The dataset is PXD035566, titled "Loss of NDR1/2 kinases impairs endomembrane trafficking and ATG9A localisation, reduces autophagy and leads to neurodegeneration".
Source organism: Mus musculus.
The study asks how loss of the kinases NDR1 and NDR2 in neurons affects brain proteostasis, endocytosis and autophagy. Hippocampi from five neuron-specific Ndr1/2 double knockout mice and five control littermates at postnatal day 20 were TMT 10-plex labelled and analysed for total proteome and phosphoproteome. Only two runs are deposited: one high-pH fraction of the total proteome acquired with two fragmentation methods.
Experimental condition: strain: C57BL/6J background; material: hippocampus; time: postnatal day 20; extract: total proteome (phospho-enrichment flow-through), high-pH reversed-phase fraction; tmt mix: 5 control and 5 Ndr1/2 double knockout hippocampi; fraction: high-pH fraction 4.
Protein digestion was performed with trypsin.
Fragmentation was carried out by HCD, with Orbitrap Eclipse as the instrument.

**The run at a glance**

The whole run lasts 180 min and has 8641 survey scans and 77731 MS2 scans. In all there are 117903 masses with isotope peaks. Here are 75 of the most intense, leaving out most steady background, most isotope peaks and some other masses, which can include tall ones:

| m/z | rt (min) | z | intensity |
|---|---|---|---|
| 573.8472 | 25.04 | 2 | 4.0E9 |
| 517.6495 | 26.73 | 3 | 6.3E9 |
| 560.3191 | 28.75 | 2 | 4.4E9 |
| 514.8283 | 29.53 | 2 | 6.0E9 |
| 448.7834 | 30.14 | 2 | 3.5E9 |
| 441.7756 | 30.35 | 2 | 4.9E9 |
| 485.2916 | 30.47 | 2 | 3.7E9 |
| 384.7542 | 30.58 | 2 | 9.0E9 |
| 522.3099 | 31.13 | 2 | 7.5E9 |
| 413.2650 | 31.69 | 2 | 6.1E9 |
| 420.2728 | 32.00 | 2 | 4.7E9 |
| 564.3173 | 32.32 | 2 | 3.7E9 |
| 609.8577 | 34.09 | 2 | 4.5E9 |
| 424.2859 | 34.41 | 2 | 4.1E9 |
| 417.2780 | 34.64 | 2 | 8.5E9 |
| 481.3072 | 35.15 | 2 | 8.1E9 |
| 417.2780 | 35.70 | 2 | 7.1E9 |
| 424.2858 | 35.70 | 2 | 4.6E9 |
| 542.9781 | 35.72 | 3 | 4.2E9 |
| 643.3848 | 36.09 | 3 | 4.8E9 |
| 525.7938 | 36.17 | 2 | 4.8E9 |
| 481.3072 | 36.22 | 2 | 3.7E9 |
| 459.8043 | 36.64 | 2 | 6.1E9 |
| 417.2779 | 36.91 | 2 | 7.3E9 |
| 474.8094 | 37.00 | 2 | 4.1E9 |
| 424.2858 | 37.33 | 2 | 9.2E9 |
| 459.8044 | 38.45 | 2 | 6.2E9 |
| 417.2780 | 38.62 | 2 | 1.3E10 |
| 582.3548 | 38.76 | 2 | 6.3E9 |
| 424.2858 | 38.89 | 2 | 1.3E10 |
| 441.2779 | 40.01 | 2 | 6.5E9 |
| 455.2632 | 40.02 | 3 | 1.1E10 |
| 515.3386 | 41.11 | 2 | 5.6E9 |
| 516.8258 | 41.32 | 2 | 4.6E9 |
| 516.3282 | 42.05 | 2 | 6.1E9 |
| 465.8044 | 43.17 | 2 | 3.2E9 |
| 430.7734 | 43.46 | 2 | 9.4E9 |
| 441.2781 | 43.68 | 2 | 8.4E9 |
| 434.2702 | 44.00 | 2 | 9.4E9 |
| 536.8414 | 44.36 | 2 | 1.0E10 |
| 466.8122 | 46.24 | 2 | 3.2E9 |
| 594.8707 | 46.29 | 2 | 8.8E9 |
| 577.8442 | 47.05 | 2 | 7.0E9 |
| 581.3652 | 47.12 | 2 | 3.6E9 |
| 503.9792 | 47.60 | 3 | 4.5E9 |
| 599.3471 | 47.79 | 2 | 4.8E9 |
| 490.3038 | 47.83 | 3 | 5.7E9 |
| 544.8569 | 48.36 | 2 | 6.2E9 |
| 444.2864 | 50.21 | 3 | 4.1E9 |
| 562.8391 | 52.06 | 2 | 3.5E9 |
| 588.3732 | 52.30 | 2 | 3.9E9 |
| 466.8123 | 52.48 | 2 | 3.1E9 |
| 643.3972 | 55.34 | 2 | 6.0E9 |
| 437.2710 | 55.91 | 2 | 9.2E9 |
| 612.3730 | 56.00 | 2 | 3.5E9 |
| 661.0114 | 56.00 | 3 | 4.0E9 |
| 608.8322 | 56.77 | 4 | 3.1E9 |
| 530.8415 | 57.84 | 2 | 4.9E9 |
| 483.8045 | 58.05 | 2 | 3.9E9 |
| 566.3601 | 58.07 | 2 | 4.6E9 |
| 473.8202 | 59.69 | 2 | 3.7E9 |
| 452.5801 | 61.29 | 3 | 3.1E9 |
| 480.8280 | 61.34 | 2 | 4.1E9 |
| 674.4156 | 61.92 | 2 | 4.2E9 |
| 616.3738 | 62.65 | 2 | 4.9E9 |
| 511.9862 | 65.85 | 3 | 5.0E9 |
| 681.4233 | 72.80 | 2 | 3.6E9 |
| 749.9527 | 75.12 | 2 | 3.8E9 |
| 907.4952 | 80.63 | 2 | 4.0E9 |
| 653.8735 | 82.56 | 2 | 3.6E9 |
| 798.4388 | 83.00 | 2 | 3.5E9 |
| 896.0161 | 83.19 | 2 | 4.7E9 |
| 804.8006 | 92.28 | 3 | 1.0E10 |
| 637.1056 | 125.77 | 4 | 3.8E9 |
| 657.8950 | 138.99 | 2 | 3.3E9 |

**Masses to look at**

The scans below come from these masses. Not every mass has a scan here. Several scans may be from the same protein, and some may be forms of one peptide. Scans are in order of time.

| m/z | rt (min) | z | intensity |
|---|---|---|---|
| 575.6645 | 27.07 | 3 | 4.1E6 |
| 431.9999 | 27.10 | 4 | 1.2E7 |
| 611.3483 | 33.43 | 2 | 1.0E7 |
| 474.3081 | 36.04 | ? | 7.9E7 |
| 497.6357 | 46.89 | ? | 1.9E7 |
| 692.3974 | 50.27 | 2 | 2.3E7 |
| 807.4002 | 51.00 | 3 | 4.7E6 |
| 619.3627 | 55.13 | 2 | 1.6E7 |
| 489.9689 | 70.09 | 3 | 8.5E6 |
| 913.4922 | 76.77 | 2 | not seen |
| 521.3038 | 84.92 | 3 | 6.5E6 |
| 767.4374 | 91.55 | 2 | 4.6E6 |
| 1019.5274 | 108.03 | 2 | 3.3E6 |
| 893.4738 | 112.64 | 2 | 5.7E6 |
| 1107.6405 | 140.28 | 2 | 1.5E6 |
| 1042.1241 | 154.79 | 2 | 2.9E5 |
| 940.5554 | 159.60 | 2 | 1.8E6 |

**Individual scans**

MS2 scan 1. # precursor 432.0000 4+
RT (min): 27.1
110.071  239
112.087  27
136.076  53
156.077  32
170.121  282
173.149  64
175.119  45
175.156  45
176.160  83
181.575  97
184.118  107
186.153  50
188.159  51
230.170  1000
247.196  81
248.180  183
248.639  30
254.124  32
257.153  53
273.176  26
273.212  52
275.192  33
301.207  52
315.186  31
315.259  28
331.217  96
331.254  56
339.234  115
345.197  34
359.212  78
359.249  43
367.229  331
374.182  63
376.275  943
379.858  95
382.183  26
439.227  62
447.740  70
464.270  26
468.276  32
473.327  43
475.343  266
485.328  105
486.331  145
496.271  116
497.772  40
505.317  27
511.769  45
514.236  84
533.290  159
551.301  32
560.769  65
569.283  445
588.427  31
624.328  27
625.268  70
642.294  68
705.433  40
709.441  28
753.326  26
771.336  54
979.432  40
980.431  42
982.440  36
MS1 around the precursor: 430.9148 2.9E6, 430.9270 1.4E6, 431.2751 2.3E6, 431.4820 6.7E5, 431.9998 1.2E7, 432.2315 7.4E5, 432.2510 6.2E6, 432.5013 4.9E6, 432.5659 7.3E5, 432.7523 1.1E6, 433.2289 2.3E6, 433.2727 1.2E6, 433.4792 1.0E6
ID: (+229.16)-HEQNRQDLVK(+229.16)
ID confidence: 99%
From: Armadillo repeat-containing protein 6 (Armc6, Q8BNU0)
Fragment annotation:
y1 +K(+229.16) 376.275
y2 +V 475.343
y3 +L 588.427
b1 +(+229.16)-H 367.229
b1²⁺ 184.118
b2 +E 496.271
b2²⁺ 248.639
b3 +Q 624.328
b5²⁺ +NR 447.740
b6²⁺ +Q 511.769
b7²⁺ +D 569.283
b7³⁺ 379.858
y1-NH3 359.249
b5-NH3²⁺ 439.227
b7-NH3²⁺ 560.769
a1 339.234
a2 468.276
int(NRQD) 514.236
H immonium 110.071
R-NH3 immonium 112.087
intact tag 230.170

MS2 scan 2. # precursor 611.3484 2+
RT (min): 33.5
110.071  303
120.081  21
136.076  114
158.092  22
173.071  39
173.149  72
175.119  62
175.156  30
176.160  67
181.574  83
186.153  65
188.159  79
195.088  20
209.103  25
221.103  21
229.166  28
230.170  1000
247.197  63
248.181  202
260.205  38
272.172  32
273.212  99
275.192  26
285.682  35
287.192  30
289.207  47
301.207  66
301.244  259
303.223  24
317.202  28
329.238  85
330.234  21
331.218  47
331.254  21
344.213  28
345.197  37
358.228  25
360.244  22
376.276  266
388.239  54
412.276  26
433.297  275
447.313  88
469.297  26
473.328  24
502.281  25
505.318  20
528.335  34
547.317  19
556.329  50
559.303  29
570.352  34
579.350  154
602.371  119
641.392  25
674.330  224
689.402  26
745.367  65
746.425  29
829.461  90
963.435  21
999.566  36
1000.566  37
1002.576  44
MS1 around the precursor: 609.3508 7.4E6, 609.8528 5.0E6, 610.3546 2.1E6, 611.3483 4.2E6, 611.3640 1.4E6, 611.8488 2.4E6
ID: (+229.16)-VM(+15.99)GSPEK(+229.16)
ID confidence: 90%
From: Intermembrane lipid transfer protein VPS13C (Vps13c, Q8BX70)
Fragment annotation:
y1 +K(+229.16) 376.276
y2 +E 505.318
y3 +P 602.371
y4 +S 689.402
y5 +G 746.425
b1 +(+229.16)-V 329.238
y6-CH4SO 829.461
b2-CH4SO 412.276
b3-CH4SO 469.297
b4-CH4SO 556.329
a1 301.244
parent-CH4SO²⁺ 579.350
intact tag 230.170

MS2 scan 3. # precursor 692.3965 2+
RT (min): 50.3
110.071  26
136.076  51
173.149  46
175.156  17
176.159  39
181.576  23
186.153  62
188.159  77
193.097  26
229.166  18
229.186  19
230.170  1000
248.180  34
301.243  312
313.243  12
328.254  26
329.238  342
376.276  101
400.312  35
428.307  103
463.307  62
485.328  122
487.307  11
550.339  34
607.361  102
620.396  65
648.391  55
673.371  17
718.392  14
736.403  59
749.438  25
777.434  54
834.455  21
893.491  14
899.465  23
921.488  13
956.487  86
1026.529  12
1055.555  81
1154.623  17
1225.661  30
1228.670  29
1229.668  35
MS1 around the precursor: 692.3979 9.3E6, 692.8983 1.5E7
ID: (+229.16)-VVGYEGSSK(+229.16)
ID confidence: 99%
From: Intermembrane lipid transfer protein VPS13C (Vps13c, Q8BX70)
Fragment annotation:
y1 +K(+229.16) 376.276
y2 +S 463.307
y3 +S 550.339
y4 +G 607.361
y5 +E 736.403
y6 +Y 899.465
y7 +G 956.487
y8 +V 1055.555
b1 +(+229.16)-V 329.238
b2 +V 428.307
b3 +G 485.328
b4 +Y 648.391
b5 +E 777.434
b6 +G 834.455
b7 +S 921.488
y5-H2O 718.392
a1 301.243
a2 400.312
a4 620.396
a5 749.438
a7 893.491
Y immonium 136.076
intact tag 230.170

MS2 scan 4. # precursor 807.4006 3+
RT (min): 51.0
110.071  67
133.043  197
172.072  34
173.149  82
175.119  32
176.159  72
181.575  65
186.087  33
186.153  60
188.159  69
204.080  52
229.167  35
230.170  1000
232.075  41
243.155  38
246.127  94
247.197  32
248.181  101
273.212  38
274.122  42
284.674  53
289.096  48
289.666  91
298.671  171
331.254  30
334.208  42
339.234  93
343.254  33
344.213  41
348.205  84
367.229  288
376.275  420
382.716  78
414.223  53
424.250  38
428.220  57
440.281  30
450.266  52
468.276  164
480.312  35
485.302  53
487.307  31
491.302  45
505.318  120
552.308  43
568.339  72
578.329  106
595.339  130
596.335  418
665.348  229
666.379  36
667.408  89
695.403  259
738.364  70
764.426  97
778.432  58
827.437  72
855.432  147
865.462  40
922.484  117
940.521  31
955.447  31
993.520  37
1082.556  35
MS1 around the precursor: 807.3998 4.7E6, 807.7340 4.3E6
ID: (+229.16)-HTQVC(+57.02)INGQC(+57.02)AGSIC(+57.02)EK(+229.16)
ID confidence: 99%
From: Disintegrin and metalloproteinase domain-containing protein 10 (Adam10, O35598)
Fragment annotation:
y1 +K(+229.16) 376.275
y2 +E 505.318
y3 +C(+57.02) 665.348
y4 +I 778.432
y5 +S 865.462
y6 +G 922.484
y7 +A 993.520
b1 +(+229.16)-H 367.229
b2 +T 468.276
b3 +Q 596.335
b3²⁺ 298.671
b4 +V 695.403
b4²⁺ 348.205
b5 +C(+57.02) 855.432
b5²⁺ 428.220
b7 +IN 1082.556
y2-H2O 487.307
b2-H2O 450.266
b3-H2O 578.329
b3-H2O²⁺ 289.666
a1 339.234
a2 440.281
a3 568.339
a4 667.408
a5 827.437
int(NG) 172.072
int(GQ) 186.087
int(C(+57.02)A-CO) 204.080
int(C(+57.02)A) 232.075
int(C(+57.02)I-CO) 246.127
int(C(+57.02)I) 274.122
int(QC(+57.02)) 289.096
H immonium 110.071
C(cam) immonium 133.043
intact tag 230.170

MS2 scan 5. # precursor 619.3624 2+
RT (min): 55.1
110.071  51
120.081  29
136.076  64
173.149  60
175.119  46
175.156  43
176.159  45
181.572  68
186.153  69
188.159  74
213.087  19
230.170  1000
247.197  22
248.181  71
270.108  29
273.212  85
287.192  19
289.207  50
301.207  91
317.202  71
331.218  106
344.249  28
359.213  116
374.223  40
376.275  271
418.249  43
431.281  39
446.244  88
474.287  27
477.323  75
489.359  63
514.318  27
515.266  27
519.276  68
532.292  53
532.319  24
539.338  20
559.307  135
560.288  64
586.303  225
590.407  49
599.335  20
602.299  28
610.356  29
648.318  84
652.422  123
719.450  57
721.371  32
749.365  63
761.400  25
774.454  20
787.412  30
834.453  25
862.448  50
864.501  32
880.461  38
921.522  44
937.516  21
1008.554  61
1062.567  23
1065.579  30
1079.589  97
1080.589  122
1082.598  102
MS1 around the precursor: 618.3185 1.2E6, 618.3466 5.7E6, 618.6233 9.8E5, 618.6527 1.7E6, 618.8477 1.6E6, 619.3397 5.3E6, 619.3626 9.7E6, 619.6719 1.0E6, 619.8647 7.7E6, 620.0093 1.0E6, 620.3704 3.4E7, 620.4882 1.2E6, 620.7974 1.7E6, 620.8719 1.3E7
ID: (+229.16)-SGPDYLK(+229.16)
ID confidence: 98%
From: Intermembrane lipid transfer protein VPS13C (Vps13c, Q8BX70)
Fragment annotation:
y1 +K(+229.16) 376.275
y2 +L 489.359
y3 +Y 652.422
y5 +PD 864.501
y6 +G 921.522
b1 +(+229.16)-S 317.202
b2 +G 374.223
b4 +PD 586.303
b5 +Y 749.365
b6 +L 862.448
a1 289.207
a5 721.371
a6 834.453
parent-H2O²⁺ 610.356
int(GPD) 270.108
Y immonium 136.076
intact tag 230.170

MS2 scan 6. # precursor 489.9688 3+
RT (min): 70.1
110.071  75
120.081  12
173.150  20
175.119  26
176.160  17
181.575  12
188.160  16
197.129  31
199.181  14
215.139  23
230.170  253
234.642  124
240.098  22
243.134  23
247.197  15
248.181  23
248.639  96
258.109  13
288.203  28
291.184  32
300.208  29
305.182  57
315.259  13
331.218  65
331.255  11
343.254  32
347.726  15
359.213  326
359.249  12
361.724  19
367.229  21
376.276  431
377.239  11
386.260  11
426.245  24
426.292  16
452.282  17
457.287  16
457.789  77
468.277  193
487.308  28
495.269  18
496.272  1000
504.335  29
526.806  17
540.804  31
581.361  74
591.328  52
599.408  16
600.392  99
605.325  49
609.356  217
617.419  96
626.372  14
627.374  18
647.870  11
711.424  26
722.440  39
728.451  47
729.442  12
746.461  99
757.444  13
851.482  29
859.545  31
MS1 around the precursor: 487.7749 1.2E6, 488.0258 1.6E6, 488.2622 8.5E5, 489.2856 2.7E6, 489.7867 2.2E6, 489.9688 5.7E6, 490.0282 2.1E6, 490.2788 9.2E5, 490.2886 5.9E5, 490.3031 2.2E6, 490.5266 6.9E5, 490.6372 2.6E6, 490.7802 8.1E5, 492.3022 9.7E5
ID: (+229.16)-EHILEQLK(+229.16)
ID confidence: 99%
From: Intermembrane lipid transfer protein VPS13C (Vps13c, Q8BX70)
Fragment annotation:
y1 +K(+229.16) 376.276
y3 +QL 617.419
y4 +E 746.461
y5 +L 859.545
b1 +(+229.16)-E 359.213
b2 +H 496.272
b2²⁺ 248.639
b3 +I 609.356
b3²⁺ 305.182
b4 +L 722.440
b4²⁺ 361.724
b5 +E 851.482
b5²⁺ 426.245
y1-NH3 359.249
y3-H2O 599.408
y3-NH3 600.392
y4-H2O 728.451
y4-NH3 729.442
a1 331.218
a2 468.277
a3 581.361
int(LE-CO) 215.139
int(EQ-H2O) 240.098
int(LE) 243.134
int(EQ) 258.109
H immonium 110.071
intact tag 230.170

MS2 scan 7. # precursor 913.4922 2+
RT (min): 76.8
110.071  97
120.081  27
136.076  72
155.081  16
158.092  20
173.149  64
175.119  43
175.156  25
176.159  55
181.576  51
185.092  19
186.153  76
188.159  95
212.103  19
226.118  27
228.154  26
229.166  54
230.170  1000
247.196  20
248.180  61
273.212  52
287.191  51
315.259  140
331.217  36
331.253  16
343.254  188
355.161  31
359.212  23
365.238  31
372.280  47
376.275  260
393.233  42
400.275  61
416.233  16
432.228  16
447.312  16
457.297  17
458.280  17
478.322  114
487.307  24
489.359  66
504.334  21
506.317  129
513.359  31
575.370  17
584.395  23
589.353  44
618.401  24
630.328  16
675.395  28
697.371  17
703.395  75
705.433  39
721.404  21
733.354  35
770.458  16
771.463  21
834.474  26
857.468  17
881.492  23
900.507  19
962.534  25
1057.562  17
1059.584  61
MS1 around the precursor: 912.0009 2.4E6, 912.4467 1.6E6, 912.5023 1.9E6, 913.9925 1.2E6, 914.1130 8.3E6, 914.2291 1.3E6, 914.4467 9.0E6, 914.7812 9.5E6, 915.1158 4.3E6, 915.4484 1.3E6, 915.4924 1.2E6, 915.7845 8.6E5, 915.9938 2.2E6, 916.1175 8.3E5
ID: (+229.16)-LYM(+15.99)NPGAESELK(+229.16)
ID confidence: 99%
From: Intermembrane lipid transfer protein VPS13C (Vps13c, Q8BX70)
Fragment annotation:
y1 +K(+229.16) 376.275
y2 +L 489.359
y3 +E 618.401
y4 +S 705.433
y5 +E 834.474
y7 +GA 962.534
y8 +P 1059.584
b1 +(+229.16)-L 343.254
b2 +Y 506.317
b3-CH4SO 589.353
b4-CH4SO 703.395
b6-CH4SO 857.468
a1 315.259
a2 478.322
parent-CH4SO²⁺ 881.492
int(PGA) 226.118
int(PGAE) 355.161
Y immonium 136.076
intact tag 230.170

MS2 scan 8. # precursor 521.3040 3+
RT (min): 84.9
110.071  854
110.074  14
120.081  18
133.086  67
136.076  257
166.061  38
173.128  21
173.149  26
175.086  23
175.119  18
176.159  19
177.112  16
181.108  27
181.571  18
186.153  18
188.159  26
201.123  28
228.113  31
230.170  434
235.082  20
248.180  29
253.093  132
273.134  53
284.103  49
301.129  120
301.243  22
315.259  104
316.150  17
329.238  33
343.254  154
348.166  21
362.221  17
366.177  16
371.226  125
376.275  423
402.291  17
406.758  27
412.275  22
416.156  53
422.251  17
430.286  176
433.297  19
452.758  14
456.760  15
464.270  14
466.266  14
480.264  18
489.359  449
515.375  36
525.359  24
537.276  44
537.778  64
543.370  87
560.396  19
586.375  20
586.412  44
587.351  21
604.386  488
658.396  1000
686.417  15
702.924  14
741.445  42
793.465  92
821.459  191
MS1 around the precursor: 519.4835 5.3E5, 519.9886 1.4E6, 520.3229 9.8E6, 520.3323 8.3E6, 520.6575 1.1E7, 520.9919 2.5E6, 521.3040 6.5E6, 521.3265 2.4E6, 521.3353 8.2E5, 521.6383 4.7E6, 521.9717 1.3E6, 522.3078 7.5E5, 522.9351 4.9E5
ID: (+229.16)-ISLDYHDIK(+229.16)
ID confidence: 99%
From: Intermembrane lipid transfer protein VPS13C (Vps13c, Q8BX70)
Fragment annotation:
y1 +K(+229.16) 376.275
y2 +I 489.359
y3 +D 604.386
y4 +H 741.445
y4²⁺ 371.226
y5²⁺ +Y 452.758
b1 +(+229.16)-I 343.254
b2 +S 430.286
b3 +L 543.370
b4 +D 658.396
b5 +Y 821.459
b7²⁺ +HD 537.276
y3-H2O 586.375
y4-H2O²⁺ 362.221
b2-H2O 412.275
b3-H2O 525.359
a1 315.259
a2 402.291
a3 515.375
a5 793.465
int(SL-CO) 173.128
int(SL) 201.123
int(HD) 253.093
int(YH-CO) 273.134
int(YH) 301.129
int(SLD) 316.150
int(HDI) 366.177
int(DYH) 416.156
H immonium 110.071
Y immonium 136.076
intact tag 230.170

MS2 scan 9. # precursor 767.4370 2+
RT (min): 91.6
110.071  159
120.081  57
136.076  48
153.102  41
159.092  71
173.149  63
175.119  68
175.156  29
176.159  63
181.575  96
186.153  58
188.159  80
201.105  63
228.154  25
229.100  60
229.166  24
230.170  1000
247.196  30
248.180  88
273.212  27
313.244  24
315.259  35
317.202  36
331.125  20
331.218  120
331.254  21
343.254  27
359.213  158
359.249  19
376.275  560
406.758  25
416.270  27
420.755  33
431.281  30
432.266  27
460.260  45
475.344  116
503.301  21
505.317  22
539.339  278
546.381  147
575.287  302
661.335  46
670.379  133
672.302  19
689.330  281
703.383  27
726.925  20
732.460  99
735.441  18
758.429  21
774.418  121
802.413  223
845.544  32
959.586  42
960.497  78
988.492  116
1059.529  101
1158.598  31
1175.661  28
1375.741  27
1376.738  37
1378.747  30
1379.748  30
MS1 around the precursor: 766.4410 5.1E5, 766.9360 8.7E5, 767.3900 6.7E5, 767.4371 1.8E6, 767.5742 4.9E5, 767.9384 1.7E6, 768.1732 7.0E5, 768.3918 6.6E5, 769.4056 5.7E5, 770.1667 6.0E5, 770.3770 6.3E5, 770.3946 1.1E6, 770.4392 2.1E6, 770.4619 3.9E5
ID: (+229.16)-ETDNLWAVK(+229.16)
ID confidence: 99%
From: Intermembrane lipid transfer protein VPS13C (Vps13c, Q8BX70)
Fragment annotation:
y1 +K(+229.16) 376.275
y2 +V 475.344
y3 +A 546.381
y4 +W 732.460
y5 +L 845.544
y6 +N 959.586
y8 +TD 1175.661
b1 +(+229.16)-E 359.213
b2 +T 460.260
b3 +D 575.287
b4 +N 689.330
b5 +L 802.413
b6 +W 988.492
b7 +A 1059.529
b8 +V 1158.598
y1-NH3 359.249
b4-NH3 672.302
a1 331.218
a2 432.266
a4 661.335
a5 774.418
a6 960.497
parent-H2O²⁺ 758.429
int(TDN) 331.125
W immonium 159.092
intact tag 230.170

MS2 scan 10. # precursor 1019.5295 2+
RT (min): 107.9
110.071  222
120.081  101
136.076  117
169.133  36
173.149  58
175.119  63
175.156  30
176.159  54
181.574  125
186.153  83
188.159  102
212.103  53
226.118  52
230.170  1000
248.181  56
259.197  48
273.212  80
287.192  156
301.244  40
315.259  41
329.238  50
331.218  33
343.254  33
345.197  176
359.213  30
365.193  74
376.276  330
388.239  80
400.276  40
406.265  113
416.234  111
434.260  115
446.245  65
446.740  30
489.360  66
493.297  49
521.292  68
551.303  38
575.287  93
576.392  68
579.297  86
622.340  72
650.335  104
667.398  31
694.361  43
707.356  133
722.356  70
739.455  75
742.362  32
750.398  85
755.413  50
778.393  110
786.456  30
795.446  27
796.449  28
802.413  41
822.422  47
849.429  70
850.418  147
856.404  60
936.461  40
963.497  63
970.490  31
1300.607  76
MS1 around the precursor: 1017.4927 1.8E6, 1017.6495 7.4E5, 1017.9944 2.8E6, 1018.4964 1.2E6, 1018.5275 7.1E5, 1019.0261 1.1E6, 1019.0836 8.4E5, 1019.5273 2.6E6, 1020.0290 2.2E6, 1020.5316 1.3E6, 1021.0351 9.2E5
ID: (+229.16)-GFSEGAASTFDYSLK(+229.16)
ID confidence: 99%
From: Intermembrane lipid transfer protein VPS13C (Vps13c, Q8BX70)
Fragment annotation:
y1 +K(+229.16) 376.276
y2 +L 489.360
y3 +S 576.392
y4 +Y 739.455
b1 +(+229.16)-G 287.192
b2 +F 434.260
b3 +S 521.292
b4 +E 650.335
b5 +G 707.356
b6 +A 778.393
b7 +A 849.429
b8 +S 936.461
a1 259.197
a2 406.265
a3 493.297
a4 622.340
a6 750.398
F immonium 120.081
Y immonium 136.076
intact tag 230.170

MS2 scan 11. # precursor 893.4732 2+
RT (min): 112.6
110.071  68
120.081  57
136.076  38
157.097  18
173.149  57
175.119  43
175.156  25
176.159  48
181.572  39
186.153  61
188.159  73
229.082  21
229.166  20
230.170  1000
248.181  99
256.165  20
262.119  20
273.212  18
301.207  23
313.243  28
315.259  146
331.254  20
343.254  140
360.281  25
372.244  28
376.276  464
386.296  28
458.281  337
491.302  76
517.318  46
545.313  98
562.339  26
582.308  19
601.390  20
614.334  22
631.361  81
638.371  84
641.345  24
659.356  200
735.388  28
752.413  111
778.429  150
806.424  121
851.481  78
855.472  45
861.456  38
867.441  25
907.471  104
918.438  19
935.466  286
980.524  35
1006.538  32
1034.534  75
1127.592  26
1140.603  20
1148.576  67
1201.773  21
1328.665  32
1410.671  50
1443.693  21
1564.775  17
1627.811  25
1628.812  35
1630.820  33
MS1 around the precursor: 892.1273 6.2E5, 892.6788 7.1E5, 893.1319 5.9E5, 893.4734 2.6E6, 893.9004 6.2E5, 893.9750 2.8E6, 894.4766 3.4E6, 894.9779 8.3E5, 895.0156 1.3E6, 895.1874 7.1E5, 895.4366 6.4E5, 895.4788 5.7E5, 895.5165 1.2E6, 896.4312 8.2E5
ID: (+229.16)-LDSNFEVNFDK(+229.16)
ID confidence: 99%
From: Intermembrane lipid transfer protein VPS13C (Vps13c, Q8BX70)
Fragment annotation:
y1 +K(+229.16) 376.276
y2 +D 491.302
y3 +F 638.371
y4 +N 752.413
y5 +V 851.481
y6 +E 980.524
y7 +F 1127.592
y9 +SN 1328.665
y10 +D 1443.693
b1 +(+229.16)-L 343.254
b2 +D 458.281
b3 +S 545.313
b4 +N 659.356
b5 +F 806.424
b6 +E 935.466
b7 +V 1034.534
b8 +N 1148.576
b10 +FD 1410.671
y4-NH3 735.388
b4-H2O 641.345
b6-NH3 918.438
a1 315.259
a3 517.318
a4 631.361
a5 778.429
a6 907.471
a7 1006.538
int(NF) 262.119
F immonium 120.081
intact tag 230.170

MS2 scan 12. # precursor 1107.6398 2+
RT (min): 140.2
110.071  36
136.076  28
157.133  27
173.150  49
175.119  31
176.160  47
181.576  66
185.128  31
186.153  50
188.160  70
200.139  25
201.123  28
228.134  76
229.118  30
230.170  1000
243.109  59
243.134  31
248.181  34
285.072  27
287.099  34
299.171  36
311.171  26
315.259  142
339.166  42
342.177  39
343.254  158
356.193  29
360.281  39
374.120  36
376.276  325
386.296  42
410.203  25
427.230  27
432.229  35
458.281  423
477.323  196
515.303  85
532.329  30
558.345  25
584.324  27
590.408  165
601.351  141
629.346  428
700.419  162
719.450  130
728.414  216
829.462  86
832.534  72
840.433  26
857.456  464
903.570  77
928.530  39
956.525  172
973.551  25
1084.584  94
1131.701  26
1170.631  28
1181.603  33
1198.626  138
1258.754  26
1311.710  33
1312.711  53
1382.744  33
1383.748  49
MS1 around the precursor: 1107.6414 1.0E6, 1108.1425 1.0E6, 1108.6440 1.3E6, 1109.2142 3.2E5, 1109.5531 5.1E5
ID: (+229.16)-LDGNVEVQNIAIELTK(+229.16)
ID confidence: 99%
From: Intermembrane lipid transfer protein VPS13C (Vps13c, Q8BX70)
Fragment annotation:
y1 +K(+229.16) 376.276
y2 +T 477.323
y3 +L 590.408
y4 +E 719.450
y5 +I 832.534
y6 +A 903.570
y9 +QNI 1258.754
b1 +(+229.16)-L 343.254
b2 +D 458.281
b3 +G 515.303
b4 +N 629.346
b5 +V 728.414
b6 +E 857.456
b7 +V 956.525
b8 +Q 1084.584
b9 +N 1198.626
b10 +I 1311.710
b11 +A 1382.744
b6-NH3 840.433
b9-NH3 1181.603
a1 315.259
a4 601.351
a5 700.419
a6 829.462
a7 928.530
a9 1170.631
int(IA-CO) 157.133
int(IA) 185.128
int(VQ-CO) 200.139
int(VE-CO) 201.123
int(VQ) 228.134
int(VE) 229.118
int(QN) 243.109
int(IE) 243.134
int(DGN) 287.099
int(NIA) 299.171
int(VQN) 342.177
int(QNI) 356.193
int(QNIA) 427.230
intact tag 230.170
b10 13C 1312.711
b11 13C 1383.748

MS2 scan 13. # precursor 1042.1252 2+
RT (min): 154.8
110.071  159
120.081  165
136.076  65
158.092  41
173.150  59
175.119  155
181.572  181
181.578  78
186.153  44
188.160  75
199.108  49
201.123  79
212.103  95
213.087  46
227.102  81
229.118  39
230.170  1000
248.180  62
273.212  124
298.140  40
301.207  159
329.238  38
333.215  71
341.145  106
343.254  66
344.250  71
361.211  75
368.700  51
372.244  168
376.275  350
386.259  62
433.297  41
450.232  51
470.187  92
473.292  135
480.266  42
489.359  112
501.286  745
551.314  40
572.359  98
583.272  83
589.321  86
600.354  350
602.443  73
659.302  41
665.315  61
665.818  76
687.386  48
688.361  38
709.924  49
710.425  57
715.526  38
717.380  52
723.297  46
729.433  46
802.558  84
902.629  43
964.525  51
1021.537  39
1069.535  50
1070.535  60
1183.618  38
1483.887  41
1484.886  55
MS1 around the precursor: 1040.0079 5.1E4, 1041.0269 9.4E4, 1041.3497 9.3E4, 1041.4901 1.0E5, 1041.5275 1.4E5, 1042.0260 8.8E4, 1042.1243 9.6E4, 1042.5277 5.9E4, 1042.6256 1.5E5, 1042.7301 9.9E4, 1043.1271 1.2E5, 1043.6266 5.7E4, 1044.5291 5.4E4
ID: (+229.16)-AAEVPNEELVSLLLK(+229.16)
ID confidence: 99%
From: Intermembrane lipid transfer protein VPS13C (Vps13c, Q8BX70)
Fragment annotation:
y1 +K(+229.16) 376.275
y2 +L 489.359
y3 +L 602.443
y4 +L 715.526
y5 +S 802.558
y11 1483.887
b1 +(+229.16)-A 301.207
b2 +A 372.244
b3 +E 501.286
b4 +V 600.354
b8 1069.535
a1 273.212
a2 344.250
a3 473.292
a4 572.359
int(PNE) 341.145
int(PNEE) 470.187
int(PNEEL) 583.272
intact tag 230.170
b8 13C 1070.535
y11 13C 1484.886

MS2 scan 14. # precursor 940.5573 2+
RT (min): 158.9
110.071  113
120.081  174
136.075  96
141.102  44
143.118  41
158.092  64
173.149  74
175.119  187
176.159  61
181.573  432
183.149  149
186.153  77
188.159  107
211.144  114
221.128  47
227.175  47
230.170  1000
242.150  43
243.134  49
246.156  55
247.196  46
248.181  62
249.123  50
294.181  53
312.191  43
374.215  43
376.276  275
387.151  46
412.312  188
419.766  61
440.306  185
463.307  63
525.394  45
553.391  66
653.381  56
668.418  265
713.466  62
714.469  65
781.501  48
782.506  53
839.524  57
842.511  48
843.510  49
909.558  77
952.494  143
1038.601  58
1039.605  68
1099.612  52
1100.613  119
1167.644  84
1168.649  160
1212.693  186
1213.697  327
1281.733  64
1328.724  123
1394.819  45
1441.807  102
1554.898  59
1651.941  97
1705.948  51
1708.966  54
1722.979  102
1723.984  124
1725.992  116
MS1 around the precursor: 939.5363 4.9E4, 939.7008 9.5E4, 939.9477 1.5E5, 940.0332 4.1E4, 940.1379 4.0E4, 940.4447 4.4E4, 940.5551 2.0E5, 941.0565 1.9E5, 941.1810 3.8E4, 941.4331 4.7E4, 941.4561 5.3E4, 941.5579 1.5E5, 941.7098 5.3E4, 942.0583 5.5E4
ID: (+229.16)-PILDLGAEELILQAR
ID confidence: 99%
From: Armadillo repeat-containing protein 6 (Armc6, Q8BNU0)
Fragment annotation:
y1 +R 175.119
y2 +A 246.156
y3 +Q 374.215
y6 +LIL 713.466
y7 +E 842.511
y10 +GAE 1099.612
y11 +L 1212.693
b2 +(+229.16)-PI 440.306
b3 +L 553.391
b4 +D 668.418
b5 +L 781.501
b7 +GA 909.558
b8 +E 1038.601
b9 +E 1167.644
y1-NH3 158.092
a2 412.312
a3 525.394
int(LGA) 242.150
int(GAEE) 387.151
intact tag 230.170
y7 13C 843.510
b8 13C 1039.605

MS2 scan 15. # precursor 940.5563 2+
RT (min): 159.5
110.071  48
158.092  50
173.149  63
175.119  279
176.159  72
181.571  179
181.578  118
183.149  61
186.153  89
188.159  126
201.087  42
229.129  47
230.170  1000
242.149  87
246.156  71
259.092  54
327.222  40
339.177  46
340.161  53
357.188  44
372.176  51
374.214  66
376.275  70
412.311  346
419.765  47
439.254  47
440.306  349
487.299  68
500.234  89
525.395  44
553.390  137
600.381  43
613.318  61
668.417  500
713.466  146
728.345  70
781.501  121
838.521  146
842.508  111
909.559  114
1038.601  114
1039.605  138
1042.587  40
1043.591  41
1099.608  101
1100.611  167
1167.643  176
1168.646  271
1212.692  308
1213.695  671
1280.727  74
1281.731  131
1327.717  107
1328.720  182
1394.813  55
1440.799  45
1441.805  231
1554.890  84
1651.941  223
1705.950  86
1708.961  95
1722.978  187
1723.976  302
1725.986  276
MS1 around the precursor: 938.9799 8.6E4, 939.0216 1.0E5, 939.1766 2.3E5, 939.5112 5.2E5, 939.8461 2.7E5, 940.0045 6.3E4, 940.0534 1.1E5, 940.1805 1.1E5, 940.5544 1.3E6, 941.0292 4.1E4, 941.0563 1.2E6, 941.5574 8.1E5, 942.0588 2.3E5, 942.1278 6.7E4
The same precursor as scan 14. Recurring here: scan 14's b9, y1, y2, y3, y6, y7, y10 and y11.
ID: (+229.16)-PILDLGAEELILQAR
ID confidence: 99%
From: Armadillo repeat-containing protein 6 (Armc6, Q8BNU0)
Fragment annotation:
y1 +R 175.119
y2 +A 246.156
y3 +Q 374.214
y4 +L 487.299
y5 +I 600.381
y6 +L 713.466
y7 +E 842.508
y9 +AE 1042.587
y10 +G 1099.608
y11 +L 1212.692
y12 +D 1327.717
y13 +L 1440.799
b1 +(+229.16)-P 327.222
b2 +I 440.306
b3 +L 553.390
b4 +D 668.417
b5 +L 781.501
b6 +G 838.521
b7 +A 909.559
b8 +E 1038.601
b9 +E 1167.643
b10 +L 1280.727
y1-NH3 158.092
y2-NH3 229.129
y3-NH3 357.188
a2 412.311
a3 525.395
int(LGA) 242.149
int(EEL) 372.176
intact tag 230.170
b8 13C 1039.605
y9 13C 1043.591

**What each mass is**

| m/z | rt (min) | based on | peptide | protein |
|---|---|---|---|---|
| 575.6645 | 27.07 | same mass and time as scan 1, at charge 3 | (+229.16)-HEQNRQDLVK(+229.16) | Armc6 |
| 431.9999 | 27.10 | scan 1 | (+229.16)-HEQNRQDLVK(+229.16) | Armc6 |
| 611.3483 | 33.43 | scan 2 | (+229.16)-VM(+15.99)GSPEK(+229.16) | Vps13c |
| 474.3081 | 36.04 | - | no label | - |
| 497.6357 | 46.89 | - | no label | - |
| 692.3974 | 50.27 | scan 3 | (+229.16)-VVGYEGSSK(+229.16) | Vps13c |
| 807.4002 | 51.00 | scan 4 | (+229.16)-HTQVC(+57.02)INGQC(+57.02)AGSIC(+57.02)EK(+229.16) | Adam10 |
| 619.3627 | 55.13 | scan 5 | (+229.16)-SGPDYLK(+229.16) | Vps13c |
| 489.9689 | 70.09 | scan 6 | (+229.16)-EHILEQLK(+229.16) | Vps13c |
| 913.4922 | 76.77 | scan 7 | (+229.16)-LYM(+15.99)NPGAESELK(+229.16) | Vps13c |
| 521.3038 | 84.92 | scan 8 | (+229.16)-ISLDYHDIK(+229.16) | Vps13c |
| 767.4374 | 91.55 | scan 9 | (+229.16)-ETDNLWAVK(+229.16) | Vps13c |
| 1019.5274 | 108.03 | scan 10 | (+229.16)-GFSEGAASTFDYSLK(+229.16) | Vps13c |
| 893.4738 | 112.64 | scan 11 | (+229.16)-LDSNFEVNFDK(+229.16) | Vps13c |
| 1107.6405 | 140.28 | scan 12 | (+229.16)-LDGNVEVQNIAIELTK(+229.16) | Vps13c |
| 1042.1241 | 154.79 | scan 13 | (+229.16)-AAEVPNEELVSLLLK(+229.16) | Vps13c |
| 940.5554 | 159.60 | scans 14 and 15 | (+229.16)-PILDLGAEELILQAR | Armc6 |

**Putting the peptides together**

- Scans 1, 14 and 15: 2 peptides of Armadillo repeat-containing protein 6 (Armc6, Q8BNU0). These scans cover residues 184-193 and 418-432 of its 468 residues.
- Scans 2, 3, 5, 6, 7, 8, 9, 10, 11, 12 and 13: 11 peptides of Intermembrane lipid transfer protein VPS13C (Vps13c, Q8BX70). These scans cover residues 272-279, 305-316, 320-335, 899-913, 961-969, 1908-1914, 2229-2237, 2400-2414, 2439-2445, 2917-2925 and 3151-3161 of its 3748 residues.